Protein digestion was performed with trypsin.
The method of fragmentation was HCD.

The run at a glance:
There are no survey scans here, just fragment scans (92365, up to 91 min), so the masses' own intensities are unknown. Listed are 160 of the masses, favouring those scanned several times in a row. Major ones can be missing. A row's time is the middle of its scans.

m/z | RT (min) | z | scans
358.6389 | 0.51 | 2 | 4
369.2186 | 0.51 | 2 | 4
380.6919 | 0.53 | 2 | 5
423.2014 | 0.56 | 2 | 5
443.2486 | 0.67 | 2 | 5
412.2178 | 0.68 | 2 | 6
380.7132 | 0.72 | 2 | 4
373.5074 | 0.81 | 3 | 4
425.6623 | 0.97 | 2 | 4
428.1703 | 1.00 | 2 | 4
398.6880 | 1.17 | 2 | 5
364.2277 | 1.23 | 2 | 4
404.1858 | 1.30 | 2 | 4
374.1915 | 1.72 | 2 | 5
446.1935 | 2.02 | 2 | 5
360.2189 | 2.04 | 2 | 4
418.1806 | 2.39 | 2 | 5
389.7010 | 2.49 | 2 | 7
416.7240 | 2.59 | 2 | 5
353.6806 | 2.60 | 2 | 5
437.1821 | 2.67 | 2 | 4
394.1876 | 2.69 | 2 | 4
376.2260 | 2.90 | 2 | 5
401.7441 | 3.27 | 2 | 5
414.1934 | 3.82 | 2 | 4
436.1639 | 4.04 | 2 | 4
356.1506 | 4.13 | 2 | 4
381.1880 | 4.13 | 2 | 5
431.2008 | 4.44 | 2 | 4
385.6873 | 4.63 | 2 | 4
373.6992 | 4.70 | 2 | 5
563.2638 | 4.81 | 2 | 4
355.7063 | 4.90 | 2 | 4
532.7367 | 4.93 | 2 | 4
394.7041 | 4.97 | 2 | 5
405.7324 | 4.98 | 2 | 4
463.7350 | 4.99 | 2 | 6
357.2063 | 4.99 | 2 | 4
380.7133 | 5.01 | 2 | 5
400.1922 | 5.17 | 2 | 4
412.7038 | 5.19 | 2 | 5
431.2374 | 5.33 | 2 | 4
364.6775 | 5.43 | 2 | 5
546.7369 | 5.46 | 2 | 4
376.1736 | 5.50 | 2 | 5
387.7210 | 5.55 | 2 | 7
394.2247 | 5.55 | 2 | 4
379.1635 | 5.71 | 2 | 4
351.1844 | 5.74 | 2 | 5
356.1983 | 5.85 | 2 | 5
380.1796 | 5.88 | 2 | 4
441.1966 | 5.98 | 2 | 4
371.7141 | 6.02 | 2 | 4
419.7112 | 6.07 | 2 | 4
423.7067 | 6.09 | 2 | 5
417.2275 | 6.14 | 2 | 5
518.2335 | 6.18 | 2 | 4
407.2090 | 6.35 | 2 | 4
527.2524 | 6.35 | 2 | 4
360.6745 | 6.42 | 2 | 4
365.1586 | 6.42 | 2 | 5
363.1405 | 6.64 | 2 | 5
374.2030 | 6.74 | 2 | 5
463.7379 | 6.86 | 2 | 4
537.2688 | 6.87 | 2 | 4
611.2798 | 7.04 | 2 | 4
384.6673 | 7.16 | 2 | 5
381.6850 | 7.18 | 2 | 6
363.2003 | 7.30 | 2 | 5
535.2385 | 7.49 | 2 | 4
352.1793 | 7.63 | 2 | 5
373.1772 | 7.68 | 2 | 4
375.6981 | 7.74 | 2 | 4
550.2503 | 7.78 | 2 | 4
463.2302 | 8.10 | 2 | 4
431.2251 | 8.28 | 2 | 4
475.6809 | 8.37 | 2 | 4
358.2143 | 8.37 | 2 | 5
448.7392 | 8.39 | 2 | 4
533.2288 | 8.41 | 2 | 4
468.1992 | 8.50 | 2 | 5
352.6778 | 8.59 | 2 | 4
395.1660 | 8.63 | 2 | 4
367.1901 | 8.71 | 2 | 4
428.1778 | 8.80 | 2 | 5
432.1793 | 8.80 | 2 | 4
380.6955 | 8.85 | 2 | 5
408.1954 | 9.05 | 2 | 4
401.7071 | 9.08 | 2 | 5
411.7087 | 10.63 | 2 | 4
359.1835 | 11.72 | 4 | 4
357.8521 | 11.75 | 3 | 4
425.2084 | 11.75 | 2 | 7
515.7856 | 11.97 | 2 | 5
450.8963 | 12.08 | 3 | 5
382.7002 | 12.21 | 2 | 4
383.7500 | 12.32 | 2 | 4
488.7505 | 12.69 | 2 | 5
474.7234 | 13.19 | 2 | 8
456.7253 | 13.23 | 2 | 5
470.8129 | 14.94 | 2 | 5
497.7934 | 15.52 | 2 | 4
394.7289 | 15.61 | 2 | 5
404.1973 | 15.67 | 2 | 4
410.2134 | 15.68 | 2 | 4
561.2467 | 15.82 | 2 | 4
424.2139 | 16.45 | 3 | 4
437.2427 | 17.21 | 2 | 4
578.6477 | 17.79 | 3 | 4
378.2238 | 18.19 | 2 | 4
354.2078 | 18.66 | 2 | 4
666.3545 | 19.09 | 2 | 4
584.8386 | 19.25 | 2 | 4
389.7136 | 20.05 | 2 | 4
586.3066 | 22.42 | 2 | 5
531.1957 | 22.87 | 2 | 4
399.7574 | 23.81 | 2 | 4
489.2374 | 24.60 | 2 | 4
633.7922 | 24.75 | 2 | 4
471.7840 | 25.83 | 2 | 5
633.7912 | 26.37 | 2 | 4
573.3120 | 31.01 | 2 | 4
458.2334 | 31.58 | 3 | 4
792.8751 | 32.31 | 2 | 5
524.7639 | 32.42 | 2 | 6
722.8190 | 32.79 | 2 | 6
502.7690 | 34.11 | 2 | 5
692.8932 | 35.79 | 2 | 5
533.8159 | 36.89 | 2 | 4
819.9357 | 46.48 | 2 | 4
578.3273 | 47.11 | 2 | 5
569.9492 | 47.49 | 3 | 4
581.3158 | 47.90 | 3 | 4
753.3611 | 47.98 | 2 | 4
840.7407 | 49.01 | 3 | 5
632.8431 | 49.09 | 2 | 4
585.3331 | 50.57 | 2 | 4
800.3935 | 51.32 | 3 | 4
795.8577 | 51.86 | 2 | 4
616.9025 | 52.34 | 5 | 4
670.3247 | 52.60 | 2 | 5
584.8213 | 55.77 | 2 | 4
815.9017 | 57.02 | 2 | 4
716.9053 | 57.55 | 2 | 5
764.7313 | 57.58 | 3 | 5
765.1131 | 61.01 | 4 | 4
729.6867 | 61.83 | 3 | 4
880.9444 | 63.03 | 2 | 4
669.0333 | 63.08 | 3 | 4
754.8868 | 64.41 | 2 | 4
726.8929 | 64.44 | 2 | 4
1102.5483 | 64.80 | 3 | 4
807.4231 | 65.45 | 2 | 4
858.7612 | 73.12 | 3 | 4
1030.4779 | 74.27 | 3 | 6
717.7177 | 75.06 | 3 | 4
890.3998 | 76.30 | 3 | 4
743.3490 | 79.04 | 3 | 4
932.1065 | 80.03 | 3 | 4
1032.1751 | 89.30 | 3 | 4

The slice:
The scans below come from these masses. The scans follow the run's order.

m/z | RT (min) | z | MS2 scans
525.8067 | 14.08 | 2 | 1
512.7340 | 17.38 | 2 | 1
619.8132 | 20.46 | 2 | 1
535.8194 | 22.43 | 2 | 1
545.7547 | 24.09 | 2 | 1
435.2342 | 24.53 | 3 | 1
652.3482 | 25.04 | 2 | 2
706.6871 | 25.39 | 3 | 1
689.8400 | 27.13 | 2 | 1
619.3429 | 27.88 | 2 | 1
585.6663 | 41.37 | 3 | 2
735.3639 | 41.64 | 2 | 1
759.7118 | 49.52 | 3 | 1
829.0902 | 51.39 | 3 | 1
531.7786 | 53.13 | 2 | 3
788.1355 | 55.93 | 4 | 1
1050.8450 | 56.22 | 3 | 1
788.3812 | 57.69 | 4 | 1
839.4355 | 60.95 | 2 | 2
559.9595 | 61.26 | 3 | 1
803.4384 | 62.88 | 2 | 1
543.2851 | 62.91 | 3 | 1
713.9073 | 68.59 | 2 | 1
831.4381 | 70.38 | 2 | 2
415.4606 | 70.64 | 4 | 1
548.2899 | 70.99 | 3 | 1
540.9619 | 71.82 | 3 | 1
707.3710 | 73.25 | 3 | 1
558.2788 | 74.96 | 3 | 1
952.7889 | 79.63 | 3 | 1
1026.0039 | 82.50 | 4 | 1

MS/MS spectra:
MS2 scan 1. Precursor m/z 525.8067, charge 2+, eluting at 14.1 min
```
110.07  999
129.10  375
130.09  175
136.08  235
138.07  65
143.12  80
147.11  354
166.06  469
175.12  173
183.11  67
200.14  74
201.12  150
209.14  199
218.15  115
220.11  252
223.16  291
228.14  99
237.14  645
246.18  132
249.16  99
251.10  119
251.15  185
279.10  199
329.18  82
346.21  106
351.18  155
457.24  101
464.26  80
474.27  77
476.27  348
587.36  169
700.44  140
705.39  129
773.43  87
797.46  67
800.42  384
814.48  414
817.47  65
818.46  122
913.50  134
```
Top candidate: VHNILQQAK, near certain, 99%
Fragment ions: 110.07 (imm. H); 129.10 (y1-H2O+); 130.09 (y1-NH3+); 147.11 (y1+); 200.14 (y2-H2O+); 201.12 (y2-NH3+); 209.14 (a2+); 218.15 (y2+); 228.14 (internal-NI); 237.14 (b2+); 329.18 (y3-NH3+); 346.21 (y3+); 351.18 (b3+); 457.24 (y4-NH3+); 464.26 (b4+); 474.27 (y4+); 476.27 (y8++); 587.36 (y5+); 700.44 (y6+); 814.48 (y7+)

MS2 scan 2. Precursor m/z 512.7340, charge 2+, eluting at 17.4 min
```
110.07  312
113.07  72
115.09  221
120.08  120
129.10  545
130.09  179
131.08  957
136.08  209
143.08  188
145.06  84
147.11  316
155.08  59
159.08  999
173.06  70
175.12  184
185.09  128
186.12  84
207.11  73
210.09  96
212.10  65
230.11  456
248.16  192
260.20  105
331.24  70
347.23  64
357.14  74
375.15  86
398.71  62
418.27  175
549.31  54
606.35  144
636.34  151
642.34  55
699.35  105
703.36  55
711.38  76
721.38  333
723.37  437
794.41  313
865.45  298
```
Top candidate: DGMDSTAVTK, near certain, 99%
Fragment ions: 129.10 (y1-H2O+); 130.09 (y1-NH3+); 145.06 (a2+); 147.11 (y1+); 173.06 (b2+); 248.16 (y2+); 347.23 (y3+); 418.27 (y4+); 606.35 (y6+); 703.36 (y7-H2O+); 721.38 (y7+)
Looks chimeric with: SAAASSMSALK, charge 2, m/z 512.26; its peaks: 159.08 (b2+); 230.11 (b3+); 260.20 (y2+); 331.24 (y3+); 549.31 (y5+); 636.34 (y6+); 723.37 (y7+); 794.41 (y8+); 865.45 (y9+)

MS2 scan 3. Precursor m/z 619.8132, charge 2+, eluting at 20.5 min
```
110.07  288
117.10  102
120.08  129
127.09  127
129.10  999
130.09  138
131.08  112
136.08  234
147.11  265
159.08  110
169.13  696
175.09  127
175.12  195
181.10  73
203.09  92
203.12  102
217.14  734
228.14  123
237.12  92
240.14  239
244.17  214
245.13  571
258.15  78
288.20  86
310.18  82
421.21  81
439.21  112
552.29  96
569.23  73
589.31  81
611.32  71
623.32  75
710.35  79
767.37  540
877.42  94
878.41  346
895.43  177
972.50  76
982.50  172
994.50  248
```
Top candidate: LMVQGSANQYK, near certain, 99%
Fragment ions: 129.10 (y1-H2O+); 130.09 (y1-NH3+); 131.08 (internal-SA-CO); 136.08 (imm. Y); 147.11 (y1+); 159.08 (internal-SA); 217.14 (a2+); 228.14 (internal-VQ); 245.13 (b2+); 310.18 (y2+); 421.21 (y3-NH3+); 439.21 (y8-H2O++); 623.32 (y5+); 710.35 (y6+); 767.37 (y7+); 877.42 (y8-H2O+); 878.41 (y8-NH3+); 895.43 (y8+); 994.50 (y9+)

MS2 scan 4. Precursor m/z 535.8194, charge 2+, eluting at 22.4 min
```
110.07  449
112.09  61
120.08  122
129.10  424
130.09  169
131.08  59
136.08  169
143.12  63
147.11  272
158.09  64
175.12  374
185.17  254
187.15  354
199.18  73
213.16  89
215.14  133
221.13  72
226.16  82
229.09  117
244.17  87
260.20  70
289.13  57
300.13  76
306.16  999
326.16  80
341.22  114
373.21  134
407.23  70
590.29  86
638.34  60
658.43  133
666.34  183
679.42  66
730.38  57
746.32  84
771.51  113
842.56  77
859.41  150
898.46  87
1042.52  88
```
Top candidate: NNAIELIKR, likely, 65%
Fragment ions: 112.09 (imm. R-NH3); 158.09 (y1-NH3+); 175.12 (y1+); 229.09 (b2+); 300.13 (b3+); 658.43 (y5+); 771.51 (y6+)

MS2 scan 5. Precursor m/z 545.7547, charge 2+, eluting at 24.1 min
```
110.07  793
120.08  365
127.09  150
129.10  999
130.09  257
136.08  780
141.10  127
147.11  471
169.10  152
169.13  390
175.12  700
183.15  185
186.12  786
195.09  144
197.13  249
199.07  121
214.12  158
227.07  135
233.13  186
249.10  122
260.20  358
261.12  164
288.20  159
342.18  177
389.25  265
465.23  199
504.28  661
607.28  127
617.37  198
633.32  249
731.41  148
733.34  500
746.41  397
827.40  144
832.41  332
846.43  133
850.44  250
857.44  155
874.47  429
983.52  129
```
Top candidate: EDDNIDTIR, very likely, 85% or EDDNVETIR, long shot, 10%
Another sequence also explains some of the peaks.
Fragment ions (best match): 175.12 (y1+); 227.07 (b2-H2O+); 288.20 (y2+); 389.25 (y3+); 504.28 (y4+); 617.37 (y5+); 731.41 (y6+); 846.43 (y7+)

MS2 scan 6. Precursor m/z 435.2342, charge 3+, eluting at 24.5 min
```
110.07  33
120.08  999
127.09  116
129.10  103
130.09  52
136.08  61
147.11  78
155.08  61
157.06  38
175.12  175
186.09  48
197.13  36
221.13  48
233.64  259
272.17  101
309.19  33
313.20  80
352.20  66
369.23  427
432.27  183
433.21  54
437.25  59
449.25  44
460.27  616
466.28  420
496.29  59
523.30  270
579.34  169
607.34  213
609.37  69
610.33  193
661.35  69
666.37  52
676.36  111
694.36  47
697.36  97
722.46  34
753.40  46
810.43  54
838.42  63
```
Top candidate: RVGFFSSGPPPR, near certain, 99%
Fragment ions: 120.08 (imm. F); 127.09 (internal-GP-CO); 155.08 (internal-GP); 175.12 (y1+); 233.64 (y4++); 272.17 (y2+); 313.20 (b3+); 352.20 (y3-NH3+); 369.23 (y3+); 432.27 (a4+); 449.25 (y4-NH3+); 460.27 (b4+); 466.28 (y4+); 523.30 (y5+); 579.34 (a5+); 607.34 (b5+); 610.33 (y6+); 676.36 (b6-H2O+); 697.36 (y7+); 810.43 (a8+); 838.42 (b8+)

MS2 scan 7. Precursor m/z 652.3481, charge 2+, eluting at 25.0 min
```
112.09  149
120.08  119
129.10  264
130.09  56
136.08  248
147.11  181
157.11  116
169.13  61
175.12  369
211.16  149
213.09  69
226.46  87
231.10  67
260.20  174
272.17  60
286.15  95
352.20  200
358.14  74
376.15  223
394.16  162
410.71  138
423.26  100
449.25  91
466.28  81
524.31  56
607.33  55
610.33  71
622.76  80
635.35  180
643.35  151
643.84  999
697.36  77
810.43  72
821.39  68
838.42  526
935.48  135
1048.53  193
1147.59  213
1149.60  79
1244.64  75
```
Same neutral mass as scan 6, in a different charge state and at about the same time. Shared peaks include scan 6's b5+, b8+, y1+, y2+, y4+, y6+ and y7+.
Top candidate: RVGFFSSGPPPR, near certain, 99%
Fragment ions: 112.09 (imm. R-NH3); 120.08 (imm. F); 157.11 (y1-H2O+); 175.12 (y1+); 272.17 (y2+); 352.20 (y3-NH3+); 410.71 (b8-H2O++); 449.25 (y4-NH3+); 466.28 (y4+); 607.33 (b5+); 610.33 (y6+); 643.35 (precursor-H2O++); 643.84 (precursor-NH3++); 697.36 (y7+); 810.43 (a8+); 821.39 (b8-NH3+); 838.42 (b8+); 935.48 (b9+); 1048.53 (y10+); 1147.59 (y11+)

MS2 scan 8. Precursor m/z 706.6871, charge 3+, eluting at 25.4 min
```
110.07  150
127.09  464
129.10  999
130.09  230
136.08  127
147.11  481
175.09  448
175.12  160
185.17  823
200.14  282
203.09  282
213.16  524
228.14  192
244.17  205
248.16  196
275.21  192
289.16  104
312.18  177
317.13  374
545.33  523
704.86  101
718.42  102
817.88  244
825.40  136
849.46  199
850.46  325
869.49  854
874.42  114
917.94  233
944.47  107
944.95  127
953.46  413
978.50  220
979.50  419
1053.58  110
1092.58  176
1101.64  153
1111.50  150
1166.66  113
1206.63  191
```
Top candidate: VLASLNQDSDEERAEWKK, very likely, 90%
Fragment ions: 129.10 (y1-H2O+); 130.09 (y1-NH3+); 147.11 (y1+); 185.17 (a2+); 213.16 (b2+); 275.21 (y2+); 817.88 (y13++); 874.42 (y14++); 917.94 (y15++); 944.95 (y16-NH3++); 953.46 (y16++)
Looks chimeric with: RLAQVVSDPSLTK, charge 2, m/z 707.41; its peaks: 248.16 (y2+); 545.33 (y5+); 869.49 (b8+); 1053.58 (b10+); 1166.66 (b11+)

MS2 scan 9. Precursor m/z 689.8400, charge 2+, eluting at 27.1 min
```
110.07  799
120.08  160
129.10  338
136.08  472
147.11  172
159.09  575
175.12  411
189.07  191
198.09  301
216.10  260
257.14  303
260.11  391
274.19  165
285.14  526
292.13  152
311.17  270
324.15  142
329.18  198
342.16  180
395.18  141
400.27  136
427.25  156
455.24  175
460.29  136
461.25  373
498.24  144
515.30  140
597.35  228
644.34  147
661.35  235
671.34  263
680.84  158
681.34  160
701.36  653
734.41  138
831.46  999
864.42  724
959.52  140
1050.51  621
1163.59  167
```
Top candidate: QSIWYGEDRPK, near certain, 99%
Fragment ions: 129.10 (y1-H2O+); 136.08 (imm. Y); 147.11 (y1+); 159.09 (imm. W); 198.09 (b2-H2O+); 216.10 (b2+); 311.17 (b3-H2O+); 329.18 (b3+); 400.27 (y3+); 498.24 (b4-NH3+); 515.30 (y4+); 644.34 (y5+); 680.84 (precursor-H2O++); 681.34 (precursor-NH3++); 701.36 (y6+); 864.42 (y7+); 1050.51 (y8+); 1163.59 (y9+)

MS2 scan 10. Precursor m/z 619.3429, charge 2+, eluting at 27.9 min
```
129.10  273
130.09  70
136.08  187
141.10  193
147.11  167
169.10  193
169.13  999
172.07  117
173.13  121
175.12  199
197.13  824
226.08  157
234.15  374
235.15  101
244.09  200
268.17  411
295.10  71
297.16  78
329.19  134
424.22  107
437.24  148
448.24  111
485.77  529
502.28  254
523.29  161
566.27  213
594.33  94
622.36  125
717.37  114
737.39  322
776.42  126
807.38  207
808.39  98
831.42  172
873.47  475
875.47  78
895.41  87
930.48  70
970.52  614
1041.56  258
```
Top candidate: PVAPPSAAVVDSK, near certain, 99%
Fragment ions: 129.10 (y1-H2O+); 130.09 (y1-NH3+); 141.10 (internal-AP-CO); 147.11 (y1+); 169.10 (internal-AP); 169.13 (a2+); 197.13 (b2+); 234.15 (y2+); 268.17 (b3+); 424.22 (internal-PPSAA); 437.24 (y9++); 448.24 (y4+); 485.77 (y10++); 523.29 (internal-PPSAAV); 776.42 (y8+); 873.47 (y9+); 970.52 (y10+); 1041.56 (y11+)

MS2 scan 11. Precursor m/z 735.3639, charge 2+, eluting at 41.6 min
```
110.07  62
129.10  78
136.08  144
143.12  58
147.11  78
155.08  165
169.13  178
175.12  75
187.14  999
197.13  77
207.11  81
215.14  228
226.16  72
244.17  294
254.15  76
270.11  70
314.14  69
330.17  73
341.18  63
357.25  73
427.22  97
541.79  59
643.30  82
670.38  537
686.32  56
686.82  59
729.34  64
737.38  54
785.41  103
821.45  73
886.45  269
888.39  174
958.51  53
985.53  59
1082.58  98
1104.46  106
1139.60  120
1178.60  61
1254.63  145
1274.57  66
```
Top candidate: YQGYHFLDLSAR, very likely, 90%
Fragment ions: 110.07 (imm. H); 136.08 (imm. Y); 175.12 (y1+); 821.45 (y7+); 958.51 (y8+); 1178.60 (y10+)

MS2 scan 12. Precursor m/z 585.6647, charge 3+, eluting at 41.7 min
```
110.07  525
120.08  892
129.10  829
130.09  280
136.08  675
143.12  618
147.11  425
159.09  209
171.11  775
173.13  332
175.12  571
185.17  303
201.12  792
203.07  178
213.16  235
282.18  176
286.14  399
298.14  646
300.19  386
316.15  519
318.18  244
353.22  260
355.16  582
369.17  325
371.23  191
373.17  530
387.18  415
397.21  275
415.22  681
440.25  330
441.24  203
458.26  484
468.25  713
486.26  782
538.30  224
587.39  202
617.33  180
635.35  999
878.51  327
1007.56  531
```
Top candidate: VLTRPVPDELPTVYR, very likely, 90%
Fragment ions: 136.08 (imm. Y); 175.12 (y1+); 185.17 (a2+); 213.16 (b2+); 318.18 (y5++); 538.30 (y4+); 635.35 (y5+); 878.51 (b8+); 1007.56 (b9+)

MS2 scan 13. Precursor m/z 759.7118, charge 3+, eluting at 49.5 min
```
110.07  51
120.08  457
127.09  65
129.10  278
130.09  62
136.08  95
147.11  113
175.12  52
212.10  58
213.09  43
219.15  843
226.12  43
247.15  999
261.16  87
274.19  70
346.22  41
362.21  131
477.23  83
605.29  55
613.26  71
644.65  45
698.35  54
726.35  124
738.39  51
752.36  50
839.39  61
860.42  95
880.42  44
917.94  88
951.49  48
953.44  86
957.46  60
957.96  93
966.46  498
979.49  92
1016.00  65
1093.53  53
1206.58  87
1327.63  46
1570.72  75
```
Top candidate: VFVPDEDRLPGVNSFQDTNK, near certain, 99%
Fragment ions: 120.08 (imm. F); 129.10 (y1-H2O+); 130.09 (y1-NH3+); 147.11 (y1+); 213.09 (internal-PD); 219.15 (a2+); 247.15 (b2+); 261.16 (y2+); 346.22 (b3+); 362.21 (y3+); 477.23 (y4+); 605.29 (y5+); 613.26 (internal-PDEDR); 644.65 (y17+++); 726.35 (internal-PDEDRL); 738.39 (y13++); 752.36 (y6+); 839.39 (y7+); 860.42 (y15++); 917.94 (y16++); 953.44 (y8+); 957.46 (y17-H2O++); 957.96 (y17-NH3++); 966.46 (y17++); 1016.00 (y18++); 1206.58 (y11+)

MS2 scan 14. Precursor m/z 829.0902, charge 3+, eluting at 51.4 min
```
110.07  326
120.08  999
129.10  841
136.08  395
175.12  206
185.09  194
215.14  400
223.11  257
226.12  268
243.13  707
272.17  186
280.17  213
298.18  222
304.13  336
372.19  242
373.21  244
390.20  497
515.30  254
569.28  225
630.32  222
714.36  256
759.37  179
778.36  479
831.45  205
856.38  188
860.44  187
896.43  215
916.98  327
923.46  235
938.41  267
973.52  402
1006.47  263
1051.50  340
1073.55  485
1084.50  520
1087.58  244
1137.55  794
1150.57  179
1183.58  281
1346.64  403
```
Top candidate: DKPSLVGESLIYVSTHEDSGVPR, very likely, 90%
Fragment ions: 110.07 (imm. H); 136.08 (imm. Y); 175.12 (y1+); 226.12 (b2-H2O+); 272.17 (y2+); 280.17 (internal-PSL-H2O); 298.18 (internal-PSL); 515.30 (y5+); 630.32 (y6+); 759.37 (y7+); 896.43 (y8+); 923.46 (y17++); 1084.50 (y10+); 1183.58 (y11+); 1346.64 (y12+)

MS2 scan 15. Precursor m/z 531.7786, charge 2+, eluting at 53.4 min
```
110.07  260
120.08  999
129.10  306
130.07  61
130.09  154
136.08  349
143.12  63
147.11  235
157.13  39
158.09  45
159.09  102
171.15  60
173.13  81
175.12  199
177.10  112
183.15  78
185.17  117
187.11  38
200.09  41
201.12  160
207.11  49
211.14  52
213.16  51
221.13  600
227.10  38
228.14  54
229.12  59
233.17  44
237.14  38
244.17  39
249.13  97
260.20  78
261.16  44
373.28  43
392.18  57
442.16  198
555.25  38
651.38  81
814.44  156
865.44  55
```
Top candidate: TFYYDLLK, near certain, 99%
Fragment ions: 120.08 (imm. F); 129.10 (y1-H2O+); 130.09 (y1-NH3+); 136.08 (imm. Y); 147.11 (y1+); 201.12 (internal-DL-CO); 221.13 (a2+); 229.12 (internal-DL); 249.13 (b2+); 260.20 (y2+); 373.28 (y3+); 392.18 (internal-YDL); 442.16 (internal-YYD); 555.25 (internal-YYDL); 651.38 (y5+); 814.44 (y6+)

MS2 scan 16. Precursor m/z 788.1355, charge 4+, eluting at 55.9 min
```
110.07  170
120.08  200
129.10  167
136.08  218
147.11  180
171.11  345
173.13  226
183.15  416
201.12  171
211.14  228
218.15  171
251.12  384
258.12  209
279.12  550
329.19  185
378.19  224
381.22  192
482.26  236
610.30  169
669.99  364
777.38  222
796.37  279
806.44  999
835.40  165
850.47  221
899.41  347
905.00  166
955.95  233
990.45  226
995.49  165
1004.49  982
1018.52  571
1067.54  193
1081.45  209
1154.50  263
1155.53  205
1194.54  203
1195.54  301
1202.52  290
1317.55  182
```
Top candidate: LGASLESIANGEPLEDFGHGHPDPNLTYAK, very likely, 90%
Fragment ions: 110.07 (imm. H); 120.08 (imm. F); 129.10 (y1-H2O+); 136.08 (imm. Y); 147.11 (y1+); 171.11 (b2+); 183.15 (internal-PL-CO); 201.12 (y2-NH3+); 211.14 (internal-PL); 218.15 (y2+); 329.19 (b4+); 381.22 (y3+); 482.26 (y4+); 669.99 (y18+++); 777.38 (y14++); 806.44 (y7+); 899.41 (y16++); 955.95 (y17++); 995.49 (y18-H2O++); 1004.49 (y18++); 1018.52 (y9+)

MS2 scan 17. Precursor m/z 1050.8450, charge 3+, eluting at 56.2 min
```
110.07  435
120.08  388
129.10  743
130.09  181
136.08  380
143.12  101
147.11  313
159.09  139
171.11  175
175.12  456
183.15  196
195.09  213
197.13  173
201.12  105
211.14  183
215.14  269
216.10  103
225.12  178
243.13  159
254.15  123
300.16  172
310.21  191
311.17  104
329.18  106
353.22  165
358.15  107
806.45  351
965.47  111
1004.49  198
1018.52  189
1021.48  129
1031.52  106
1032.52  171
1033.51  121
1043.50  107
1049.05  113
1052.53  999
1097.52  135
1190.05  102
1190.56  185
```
Top candidate: LGASLESIANGEPLEDFGHGHPDPNLTYAK via the M+1 peak, likely, 75% or LGASLESIAN[Deamidated]GEPLEDFGHGHPDPNLTYAK, long shot, 15%
Either deamidation, or the instrument picked a heavier isotope.
Fragment ions (best match): 110.07 (imm. H); 120.08 (imm. F); 129.10 (y1-H2O+); 130.09 (y1-NH3+); 136.08 (imm. Y); 143.12 (a2+); 147.11 (y1+); 171.11 (b2+); 201.12 (y2-NH3+); 216.10 (internal-GAS); 311.17 (b4-H2O+); 329.18 (b4+); 806.45 (y7+); 1004.49 (y18++); 1018.52 (y9+); 1097.52 (y20++); 1190.05 (y22++); 1190.56 (y22++ isotope)

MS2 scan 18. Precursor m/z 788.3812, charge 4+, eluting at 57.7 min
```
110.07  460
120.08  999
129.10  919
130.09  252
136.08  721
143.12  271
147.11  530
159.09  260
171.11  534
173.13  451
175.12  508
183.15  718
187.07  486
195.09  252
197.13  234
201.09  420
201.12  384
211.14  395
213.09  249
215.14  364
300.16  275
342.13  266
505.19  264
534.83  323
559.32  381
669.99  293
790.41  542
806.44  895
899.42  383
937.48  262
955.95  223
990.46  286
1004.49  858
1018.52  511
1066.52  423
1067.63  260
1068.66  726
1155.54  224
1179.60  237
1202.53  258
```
Top candidate: LGASLESIAN[Deamidated]GEPLEDFGHGHPDPNLTYAK, toss-up, 50%
Fragment ions: 110.07 (imm. H); 120.08 (imm. F); 129.10 (y1-H2O+); 130.09 (y1-NH3+); 136.08 (imm. Y); 143.12 (a2+); 147.11 (y1+); 171.11 (b2+); 183.15 (internal-PL-CO); 187.07 (internal-AN[Deamidated]); 195.09 (internal-GH); 197.13 (internal-LT-H2O); 201.12 (y2-NH3+); 211.14 (internal-PL); 213.09 (internal-PD); 215.14 (internal-LT); 300.16 (internal-IAN[Deamidated]); 669.99 (y18+++); 806.44 (y7+); 899.42 (y16++); 955.95 (y17++); 1004.49 (y18++); 1018.52 (y9+)

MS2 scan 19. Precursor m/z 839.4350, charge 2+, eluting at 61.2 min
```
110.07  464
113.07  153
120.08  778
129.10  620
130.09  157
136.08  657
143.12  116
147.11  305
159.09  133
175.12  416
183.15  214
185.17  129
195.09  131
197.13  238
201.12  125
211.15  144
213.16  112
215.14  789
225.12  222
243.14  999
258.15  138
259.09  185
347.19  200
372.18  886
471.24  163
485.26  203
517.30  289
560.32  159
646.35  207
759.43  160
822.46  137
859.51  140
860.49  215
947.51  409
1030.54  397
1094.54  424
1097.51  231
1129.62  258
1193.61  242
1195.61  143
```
Top candidate: IEELVM[Oxidation]STLEGLAEK, near certain, 99%
Fragment ions: 129.10 (y1-H2O+); 130.09 (y1-NH3+); 147.11 (y1+); 185.17 (internal-LV-CO); 213.16 (internal-LV); 215.14 (a2+); 225.12 (b2-H2O+); 243.14 (b2+); 258.15 (y2-H2O+); 259.09 (internal-EE); 347.19 (y3+); 372.18 (b3+); 485.26 (b4+); 517.30 (y5+); 646.35 (y6+); 759.43 (y7+); 947.51 (y9+); 1030.54 (y10-CH4SO+); 1094.54 (y10+); 1129.62 (y11-CH4SO+); 1193.61 (y11+)

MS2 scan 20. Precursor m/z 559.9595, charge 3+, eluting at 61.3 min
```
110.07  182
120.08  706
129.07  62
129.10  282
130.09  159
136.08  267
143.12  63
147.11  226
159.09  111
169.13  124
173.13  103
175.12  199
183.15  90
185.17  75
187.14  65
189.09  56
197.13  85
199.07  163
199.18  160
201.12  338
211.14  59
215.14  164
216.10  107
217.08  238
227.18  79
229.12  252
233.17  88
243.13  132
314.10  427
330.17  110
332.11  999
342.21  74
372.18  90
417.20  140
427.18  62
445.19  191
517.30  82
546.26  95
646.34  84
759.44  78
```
Same neutral mass as scan 19, in a different charge state and at about the same time. The peaks in common include that scan's b2+, b3+, y1+, y5+, y6+ and y7+.
Top candidate: IEELVM[Oxidation]STLEGLAEK, likely, 75% or VEELIM[Oxidation]STLEGLAEK, long shot, 10%
Another sequence also explains some of the peaks.
Fragment ions (best match): 129.10 (y1-H2O+); 130.09 (y1-NH3+); 147.11 (y1+); 215.14 (a2+); 243.13 (b2+); 330.17 (y3-NH3+); 372.18 (b3+); 517.30 (y5+); 646.34 (y6+); 759.44 (y7+)

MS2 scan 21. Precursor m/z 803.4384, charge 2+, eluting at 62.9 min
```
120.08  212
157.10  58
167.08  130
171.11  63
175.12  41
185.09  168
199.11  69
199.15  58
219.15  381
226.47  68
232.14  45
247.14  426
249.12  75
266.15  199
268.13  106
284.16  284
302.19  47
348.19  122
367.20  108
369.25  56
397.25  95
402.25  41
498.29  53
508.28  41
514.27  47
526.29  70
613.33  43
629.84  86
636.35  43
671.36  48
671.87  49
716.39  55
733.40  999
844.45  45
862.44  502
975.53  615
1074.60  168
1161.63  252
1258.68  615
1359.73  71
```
Top candidate: VFTPSVIEPSFGIGR, near certain, 99%
Fragment ions: 120.08 (imm. F); 157.10 (internal-PS-CO); 167.08 (internal-PS-H2O); 171.11 (internal-GI); 175.12 (y1+); 185.09 (internal-PS); 199.11 (internal-TP); 219.15 (a2+); 232.14 (y2+); 247.14 (b2+); 249.12 (internal-FT); 266.15 (internal-PSV-H2O); 284.16 (internal-PSV); 348.19 (b3+); 367.20 (y7++); 397.25 (internal-PSVI); 402.25 (y4+); 514.27 (b5-H2O+); 526.29 (internal-PSVIE); 613.33 (b6-H2O+); 629.84 (y12++); 636.35 (y6+); 671.36 (y13-H2O++); 671.87 (y13-H2O++ isotope); 733.40 (y7+); 862.44 (y8+); 975.53 (y9+); 1074.60 (y10+); 1161.63 (y11+); 1258.68 (y12+); 1359.73 (y13+)

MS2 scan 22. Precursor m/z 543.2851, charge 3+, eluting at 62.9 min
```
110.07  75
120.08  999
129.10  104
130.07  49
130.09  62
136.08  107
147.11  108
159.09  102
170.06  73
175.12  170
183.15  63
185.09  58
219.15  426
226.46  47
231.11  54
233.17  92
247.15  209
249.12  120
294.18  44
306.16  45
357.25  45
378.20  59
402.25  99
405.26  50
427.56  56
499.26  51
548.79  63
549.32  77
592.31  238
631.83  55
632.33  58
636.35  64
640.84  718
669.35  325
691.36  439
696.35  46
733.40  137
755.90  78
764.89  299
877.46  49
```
Against scan 21, the neutral mass is about 21.97 Da heavier. Shared peaks include that scan's b2+, y1+, y4+, y6+ and y7+. Moved by the same mass, divided by the ion's charge: that scan's y12++ to 640.84.
Top candidate: VFTPSVIEPSFGIGR with a sodium ion in place of a proton (+21.982 Da) (unlocalised), very likely, 90%
Fragment ions: 120.08 (imm. F); 175.12 (y1+); 185.09 (internal-PS); 219.15 (a2+); 231.11 (internal-FT-H2O); 247.15 (b2+); 249.12 (internal-FT); 402.25 (y4+); 427.56 (y12+++); 499.26 (y9++); 548.79 (y10++); 549.32 (y5+); 592.31 (y11++); 631.83 (y12-H2O++); 632.33 (y12-H2O++ isotope); 636.35 (y6+); 640.84 (y12++); 691.36 (y13++); 733.40 (y7+); 755.90 (y14-H2O++); 764.89 (y14++)

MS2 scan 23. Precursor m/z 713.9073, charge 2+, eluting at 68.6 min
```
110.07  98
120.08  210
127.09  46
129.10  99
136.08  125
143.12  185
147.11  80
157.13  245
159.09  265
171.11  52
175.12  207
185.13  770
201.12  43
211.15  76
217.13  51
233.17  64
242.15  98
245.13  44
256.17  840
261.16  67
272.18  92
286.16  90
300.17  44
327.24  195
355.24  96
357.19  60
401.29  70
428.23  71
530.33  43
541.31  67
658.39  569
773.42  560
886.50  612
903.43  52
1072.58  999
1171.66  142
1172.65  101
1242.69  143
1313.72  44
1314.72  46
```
Top candidate: IAAVWLDGAELLR, near certain, 98%
Fragment ions: 143.12 (internal-AV-CO); 157.13 (a2+); 159.09 (imm. W); 171.11 (internal-AV); 175.12 (y1+); 185.13 (b2+); 242.15 (internal-AAV); 256.17 (b3+); 272.18 (internal-WL-CO); 286.16 (internal-VW); 300.17 (internal-WL); 327.24 (a4+); 355.24 (b4+); 357.19 (internal-AVW); 401.29 (y3+); 428.23 (internal-AAVW); 530.33 (y4+); 541.31 (b5+); 658.39 (y6+); 773.42 (y7+); 886.50 (y8+); 1072.58 (y9+); 1171.66 (y10+); 1242.69 (y11+); 1313.72 (y12+); 1314.72 (y12+ isotope)

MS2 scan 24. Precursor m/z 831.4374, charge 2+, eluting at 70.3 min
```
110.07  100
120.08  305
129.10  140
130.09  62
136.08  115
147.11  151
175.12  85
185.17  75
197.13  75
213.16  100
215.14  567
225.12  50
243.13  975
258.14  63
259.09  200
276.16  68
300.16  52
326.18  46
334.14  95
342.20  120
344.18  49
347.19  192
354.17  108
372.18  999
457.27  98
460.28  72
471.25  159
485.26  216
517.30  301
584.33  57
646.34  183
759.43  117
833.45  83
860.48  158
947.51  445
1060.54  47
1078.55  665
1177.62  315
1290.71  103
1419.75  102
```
Relative to scan 19, the neutral mass is about 16.00 Da lighter. The peaks in common include scan 19's b3+, b4+, y1+, y3+, y5+, y6+, y7+ and y9+. Shifted by that mass: scan 19's y10+ to 1078.55, y11+ to 1177.62.
Top candidate: IEELVMSTLEGLAEK, near certain, 99%
Fragment ions: 129.10 (y1-H2O+); 130.09 (y1-NH3+); 147.11 (y1+); 185.17 (internal-LV-CO); 213.16 (internal-LV); 215.14 (a2+); 225.12 (b2-H2O+); 243.13 (b2+); 258.14 (y2-H2O+); 259.09 (internal-EE); 276.16 (y2+); 300.16 (internal-LEG); 342.20 (internal-ELV); 344.18 (a3+); 347.19 (y3+); 354.17 (b3-H2O+); 372.18 (b3+); 457.27 (a4+); 460.28 (y4+); 471.25 (internal-EELV); 485.26 (b4+); 517.30 (y5+); 584.33 (b5+); 646.34 (y6+); 759.43 (y7+); 860.48 (y8+); 947.51 (y9+); 1060.54 (y10-H2O+); 1078.55 (y10+); 1177.62 (y11+); 1290.71 (y12+); 1419.75 (y13+)

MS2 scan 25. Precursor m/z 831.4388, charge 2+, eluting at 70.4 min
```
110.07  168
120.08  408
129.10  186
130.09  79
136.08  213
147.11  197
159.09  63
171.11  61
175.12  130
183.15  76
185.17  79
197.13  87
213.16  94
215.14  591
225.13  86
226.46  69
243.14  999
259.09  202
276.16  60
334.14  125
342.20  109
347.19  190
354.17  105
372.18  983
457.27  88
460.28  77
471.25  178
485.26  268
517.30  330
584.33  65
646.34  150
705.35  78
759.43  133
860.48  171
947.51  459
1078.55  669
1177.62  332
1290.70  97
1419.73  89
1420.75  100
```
Same precursor as scan 24 and at about the same time. Recurring here: scan 24's y5+, y6+, y7+, y8+, y9+, y10+, y11+ and y12+.
Top candidate: IEELVMSTLEGLAEK, near certain, 99%
Fragment ions: 129.10 (y1-H2O+); 130.09 (y1-NH3+); 147.11 (y1+); 171.11 (internal-GL); 185.17 (internal-LV-CO); 213.16 (internal-LV); 215.14 (a2+); 225.13 (b2-H2O+); 243.14 (b2+); 259.09 (internal-EE); 276.16 (y2+); 342.20 (internal-ELV); 347.19 (y3+); 354.17 (b3-H2O+); 372.18 (b3+); 457.27 (a4+); 460.28 (y4+); 471.25 (internal-EELV); 485.26 (b4+); 517.30 (y5+); 584.33 (b5+); 646.34 (y6+); 759.43 (y7+); 860.48 (y8+); 947.51 (y9+); 1078.55 (y10+); 1177.62 (y11+); 1290.70 (y12+)

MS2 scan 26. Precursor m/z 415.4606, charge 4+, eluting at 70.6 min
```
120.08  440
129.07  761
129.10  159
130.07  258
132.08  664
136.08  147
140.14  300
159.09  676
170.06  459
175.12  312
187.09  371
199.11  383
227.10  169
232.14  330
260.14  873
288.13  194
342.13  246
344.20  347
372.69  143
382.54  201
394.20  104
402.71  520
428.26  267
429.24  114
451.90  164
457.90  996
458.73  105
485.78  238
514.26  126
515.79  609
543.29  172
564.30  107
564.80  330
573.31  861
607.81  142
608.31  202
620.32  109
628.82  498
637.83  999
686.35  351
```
Top candidate: not identified

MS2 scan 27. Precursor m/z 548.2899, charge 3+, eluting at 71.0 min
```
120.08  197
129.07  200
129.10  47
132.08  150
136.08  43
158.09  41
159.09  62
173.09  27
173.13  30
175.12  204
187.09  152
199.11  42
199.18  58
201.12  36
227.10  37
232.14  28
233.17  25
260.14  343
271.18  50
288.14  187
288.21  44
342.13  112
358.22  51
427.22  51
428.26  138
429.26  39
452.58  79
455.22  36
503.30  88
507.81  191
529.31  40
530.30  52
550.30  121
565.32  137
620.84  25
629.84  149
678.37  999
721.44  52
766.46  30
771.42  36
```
Top candidate: TWPEDILPLQPVGR with a sodium ion in place of a proton (+21.982 Da); the site is not settled, likely, 75% or TWPEDIIPLQPVGR with a sodium ion in place of a proton (+21.982 Da); the site is not settled, long shot, 15%
The sequence fits with Ile and with Leu.
Fragment ions (best match): 158.09 (y1-NH3+); 159.09 (imm. W); 175.12 (y1+); 199.11 (internal-PE-CO); 227.10 (internal-PE); 232.14 (y2+); 260.14 (a2+); 288.14 (b2+); 428.26 (y4+); 452.58 (y12+++); 565.32 (y10++); 620.84 (y11-H2O++); 629.84 (y11++); 678.37 (y12++); 766.46 (y7+); 771.42 (y13++)

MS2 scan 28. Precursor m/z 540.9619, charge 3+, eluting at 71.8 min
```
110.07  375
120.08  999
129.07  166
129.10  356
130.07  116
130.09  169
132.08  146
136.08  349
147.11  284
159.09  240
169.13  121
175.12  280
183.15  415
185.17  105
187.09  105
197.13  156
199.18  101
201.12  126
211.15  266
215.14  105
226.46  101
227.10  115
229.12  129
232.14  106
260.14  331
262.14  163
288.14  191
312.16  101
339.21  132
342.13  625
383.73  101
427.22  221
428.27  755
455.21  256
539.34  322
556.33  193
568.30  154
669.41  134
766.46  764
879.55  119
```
Top candidate: TWPEDILPLQPVGR, likely, 70% or TWPEDIIPLQPVGR, long shot, 30%
The sequence fits with Ile and with Leu.
Fragment ions (best match): 159.09 (imm. W); 175.12 (y1+); 232.14 (y2+); 260.14 (a2+); 288.14 (b2+); 339.21 (internal-PLQ); 342.13 (internal-PED); 383.73 (y7++); 428.27 (y4+); 455.21 (internal-PEDI); 556.33 (y5+); 568.30 (internal-PEDIL); 669.41 (y6+); 766.46 (y7+); 879.55 (y8+)

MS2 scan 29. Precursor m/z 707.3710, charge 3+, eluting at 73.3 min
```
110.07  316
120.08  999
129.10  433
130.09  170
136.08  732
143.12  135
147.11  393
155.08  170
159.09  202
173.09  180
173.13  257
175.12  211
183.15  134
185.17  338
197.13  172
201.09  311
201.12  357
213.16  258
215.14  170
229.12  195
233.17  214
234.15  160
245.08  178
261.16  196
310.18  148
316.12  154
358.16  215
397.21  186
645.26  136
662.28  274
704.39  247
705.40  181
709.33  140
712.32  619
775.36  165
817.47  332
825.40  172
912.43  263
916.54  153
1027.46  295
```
Top candidate: ATSLSTASIDDAAVIDELISK, very likely, 90%
Fragment ions: 129.10 (y1-H2O+); 130.09 (y1-NH3+); 147.11 (y1+); 155.08 (b2-H2O+); 173.09 (b2+); 234.15 (y2+); 704.39 (y6+); 817.47 (y7+); 916.54 (y8+)

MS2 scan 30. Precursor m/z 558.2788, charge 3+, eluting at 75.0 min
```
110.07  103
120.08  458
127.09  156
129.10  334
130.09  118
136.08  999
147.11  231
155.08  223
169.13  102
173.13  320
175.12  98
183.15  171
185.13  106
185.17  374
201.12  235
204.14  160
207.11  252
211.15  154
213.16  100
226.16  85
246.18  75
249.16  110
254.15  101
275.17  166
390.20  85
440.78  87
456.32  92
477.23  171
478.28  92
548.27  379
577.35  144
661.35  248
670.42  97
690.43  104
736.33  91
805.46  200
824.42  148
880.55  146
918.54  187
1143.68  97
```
Top candidate: YDIAMAALYLASDAGK, near certain, 99%
Fragment ions: 129.10 (y1-H2O+); 130.09 (y1-NH3+); 136.08 (imm. Y); 147.11 (y1+); 204.14 (y2+); 275.17 (y3+); 390.20 (y4+); 477.23 (y5+); 548.27 (y6+); 661.35 (y7+); 736.33 (b7+); 824.42 (y8+)

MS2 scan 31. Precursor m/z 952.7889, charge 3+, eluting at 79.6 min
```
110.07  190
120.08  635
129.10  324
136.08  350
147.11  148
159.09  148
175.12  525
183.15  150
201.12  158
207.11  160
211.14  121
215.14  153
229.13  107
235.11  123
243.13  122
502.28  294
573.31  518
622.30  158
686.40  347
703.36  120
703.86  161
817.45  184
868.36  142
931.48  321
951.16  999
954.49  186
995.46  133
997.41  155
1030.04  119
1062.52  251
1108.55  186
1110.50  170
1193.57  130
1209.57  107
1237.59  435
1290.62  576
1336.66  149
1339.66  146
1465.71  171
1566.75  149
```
Top candidate: SFLDNRDFLEVETPMMNMIAGGAAAR, near certain, 99%
Fragment ions: 120.08 (imm. F); 175.12 (y1+); 207.11 (a2+); 215.14 (internal-LE-CO); 235.11 (b2+); 243.13 (internal-LE); 502.28 (y6+); 573.31 (y7+); 686.40 (y8+); 817.45 (y9+); 931.48 (y10+); 995.46 (b8+); 1062.52 (y11+); 1108.55 (b9+); 1193.57 (y12+); 1237.59 (b10+); 1290.62 (y13+); 1336.66 (b11+); 1465.71 (b12+); 1566.75 (b13+)

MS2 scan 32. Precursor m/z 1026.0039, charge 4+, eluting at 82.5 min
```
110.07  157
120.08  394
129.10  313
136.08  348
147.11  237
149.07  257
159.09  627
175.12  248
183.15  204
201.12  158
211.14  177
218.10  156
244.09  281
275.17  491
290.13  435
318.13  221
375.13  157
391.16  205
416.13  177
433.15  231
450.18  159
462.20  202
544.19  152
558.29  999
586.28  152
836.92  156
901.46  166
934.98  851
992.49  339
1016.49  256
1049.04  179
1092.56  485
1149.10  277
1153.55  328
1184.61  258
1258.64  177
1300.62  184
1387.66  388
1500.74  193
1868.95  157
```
Top candidate: NPAYPDTLYVDPLIGPDTVSTM[Oxidation]PDQALQAFIDHGSVAR, toss-up, 60%
Fragment ions: 110.07 (imm. H); 120.08 (imm. F); 136.08 (imm. Y); 175.12 (y1+)
Looks chimeric with: WMDQFALSLDPVTALSFHDETLPADGAK, charge 3, m/z 1025.83; its peaks: 147.11 (y1+); 275.17 (y3+); 318.13 (b2+); 433.15 (b3+); 558.29 (y6+); 901.46 (y9+); 1016.49 (y10+); 1153.55 (y11+); 1300.62 (y12+); 1387.66 (y13+); 1500.74 (y14+); 1868.95 (y18+)

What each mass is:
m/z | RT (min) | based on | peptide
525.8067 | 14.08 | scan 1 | VHNILQQAK
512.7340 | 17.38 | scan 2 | DGMDSTAVTK
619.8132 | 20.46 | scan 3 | LMVQGSANQYK
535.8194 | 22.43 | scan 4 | NNAIELIKR (uncertain)
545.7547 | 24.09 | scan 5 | EDDNIDTIR
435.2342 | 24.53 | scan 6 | RVGFFSSGPPPR
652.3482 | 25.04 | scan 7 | RVGFFSSGPPPR
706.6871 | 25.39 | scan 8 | VLASLNQDSDEERAEWKK
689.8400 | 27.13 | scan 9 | QSIWYGEDRPK
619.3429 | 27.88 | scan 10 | PVAPPSAAVVDSK
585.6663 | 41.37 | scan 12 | VLTRPVPDELPTVYR
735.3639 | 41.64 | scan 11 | YQGYHFLDLSAR
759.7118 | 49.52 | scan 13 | VFVPDEDRLPGVNSFQDTNK
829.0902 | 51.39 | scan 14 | DKPSLVGESLIYVSTHEDSGVPR
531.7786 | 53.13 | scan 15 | TFYYDLLK
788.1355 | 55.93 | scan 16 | LGASLESIANGEPLEDFGHGHPDPNLTYAK
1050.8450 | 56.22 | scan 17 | LGASLESIANGEPLEDFGHGHPDPNLTYAK via the M+1 peak (uncertain)
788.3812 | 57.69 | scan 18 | LGASLESIAN[Deamidated]GEPLEDFGHGHPDPNLTYAK (only a guess)
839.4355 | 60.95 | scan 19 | IEELVM[Oxidation]STLEGLAEK
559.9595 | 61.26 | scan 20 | IEELVM[Oxidation]STLEGLAEK (uncertain)
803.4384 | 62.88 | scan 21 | VFTPSVIEPSFGIGR
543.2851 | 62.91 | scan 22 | VFTPSVIEPSFGIGR plus a sodium ion in place of a proton (+21.982 Da), site not determined
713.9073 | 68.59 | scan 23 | IAAVWLDGAELLR
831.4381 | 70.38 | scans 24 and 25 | IEELVMSTLEGLAEK
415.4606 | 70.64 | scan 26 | unknown
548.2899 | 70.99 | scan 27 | TWPEDILPLQPVGR with a sodium ion in place of a proton (+21.982 Da); the site is not settled (I or L uncertain)
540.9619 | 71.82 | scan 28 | TWPEDILPLQPVGR (I or L uncertain)
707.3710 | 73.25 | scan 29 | ATSLSTASIDDAAVIDELISK
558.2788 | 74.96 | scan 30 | YDIAMAALYLASDAGK
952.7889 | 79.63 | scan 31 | SFLDNRDFLEVETPMMNMIAGGAAAR
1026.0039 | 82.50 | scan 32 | NPAYPDTLYVDPLIGPDTVSTM[Oxidation]PDQALQAFIDHGSVAR (uncertain)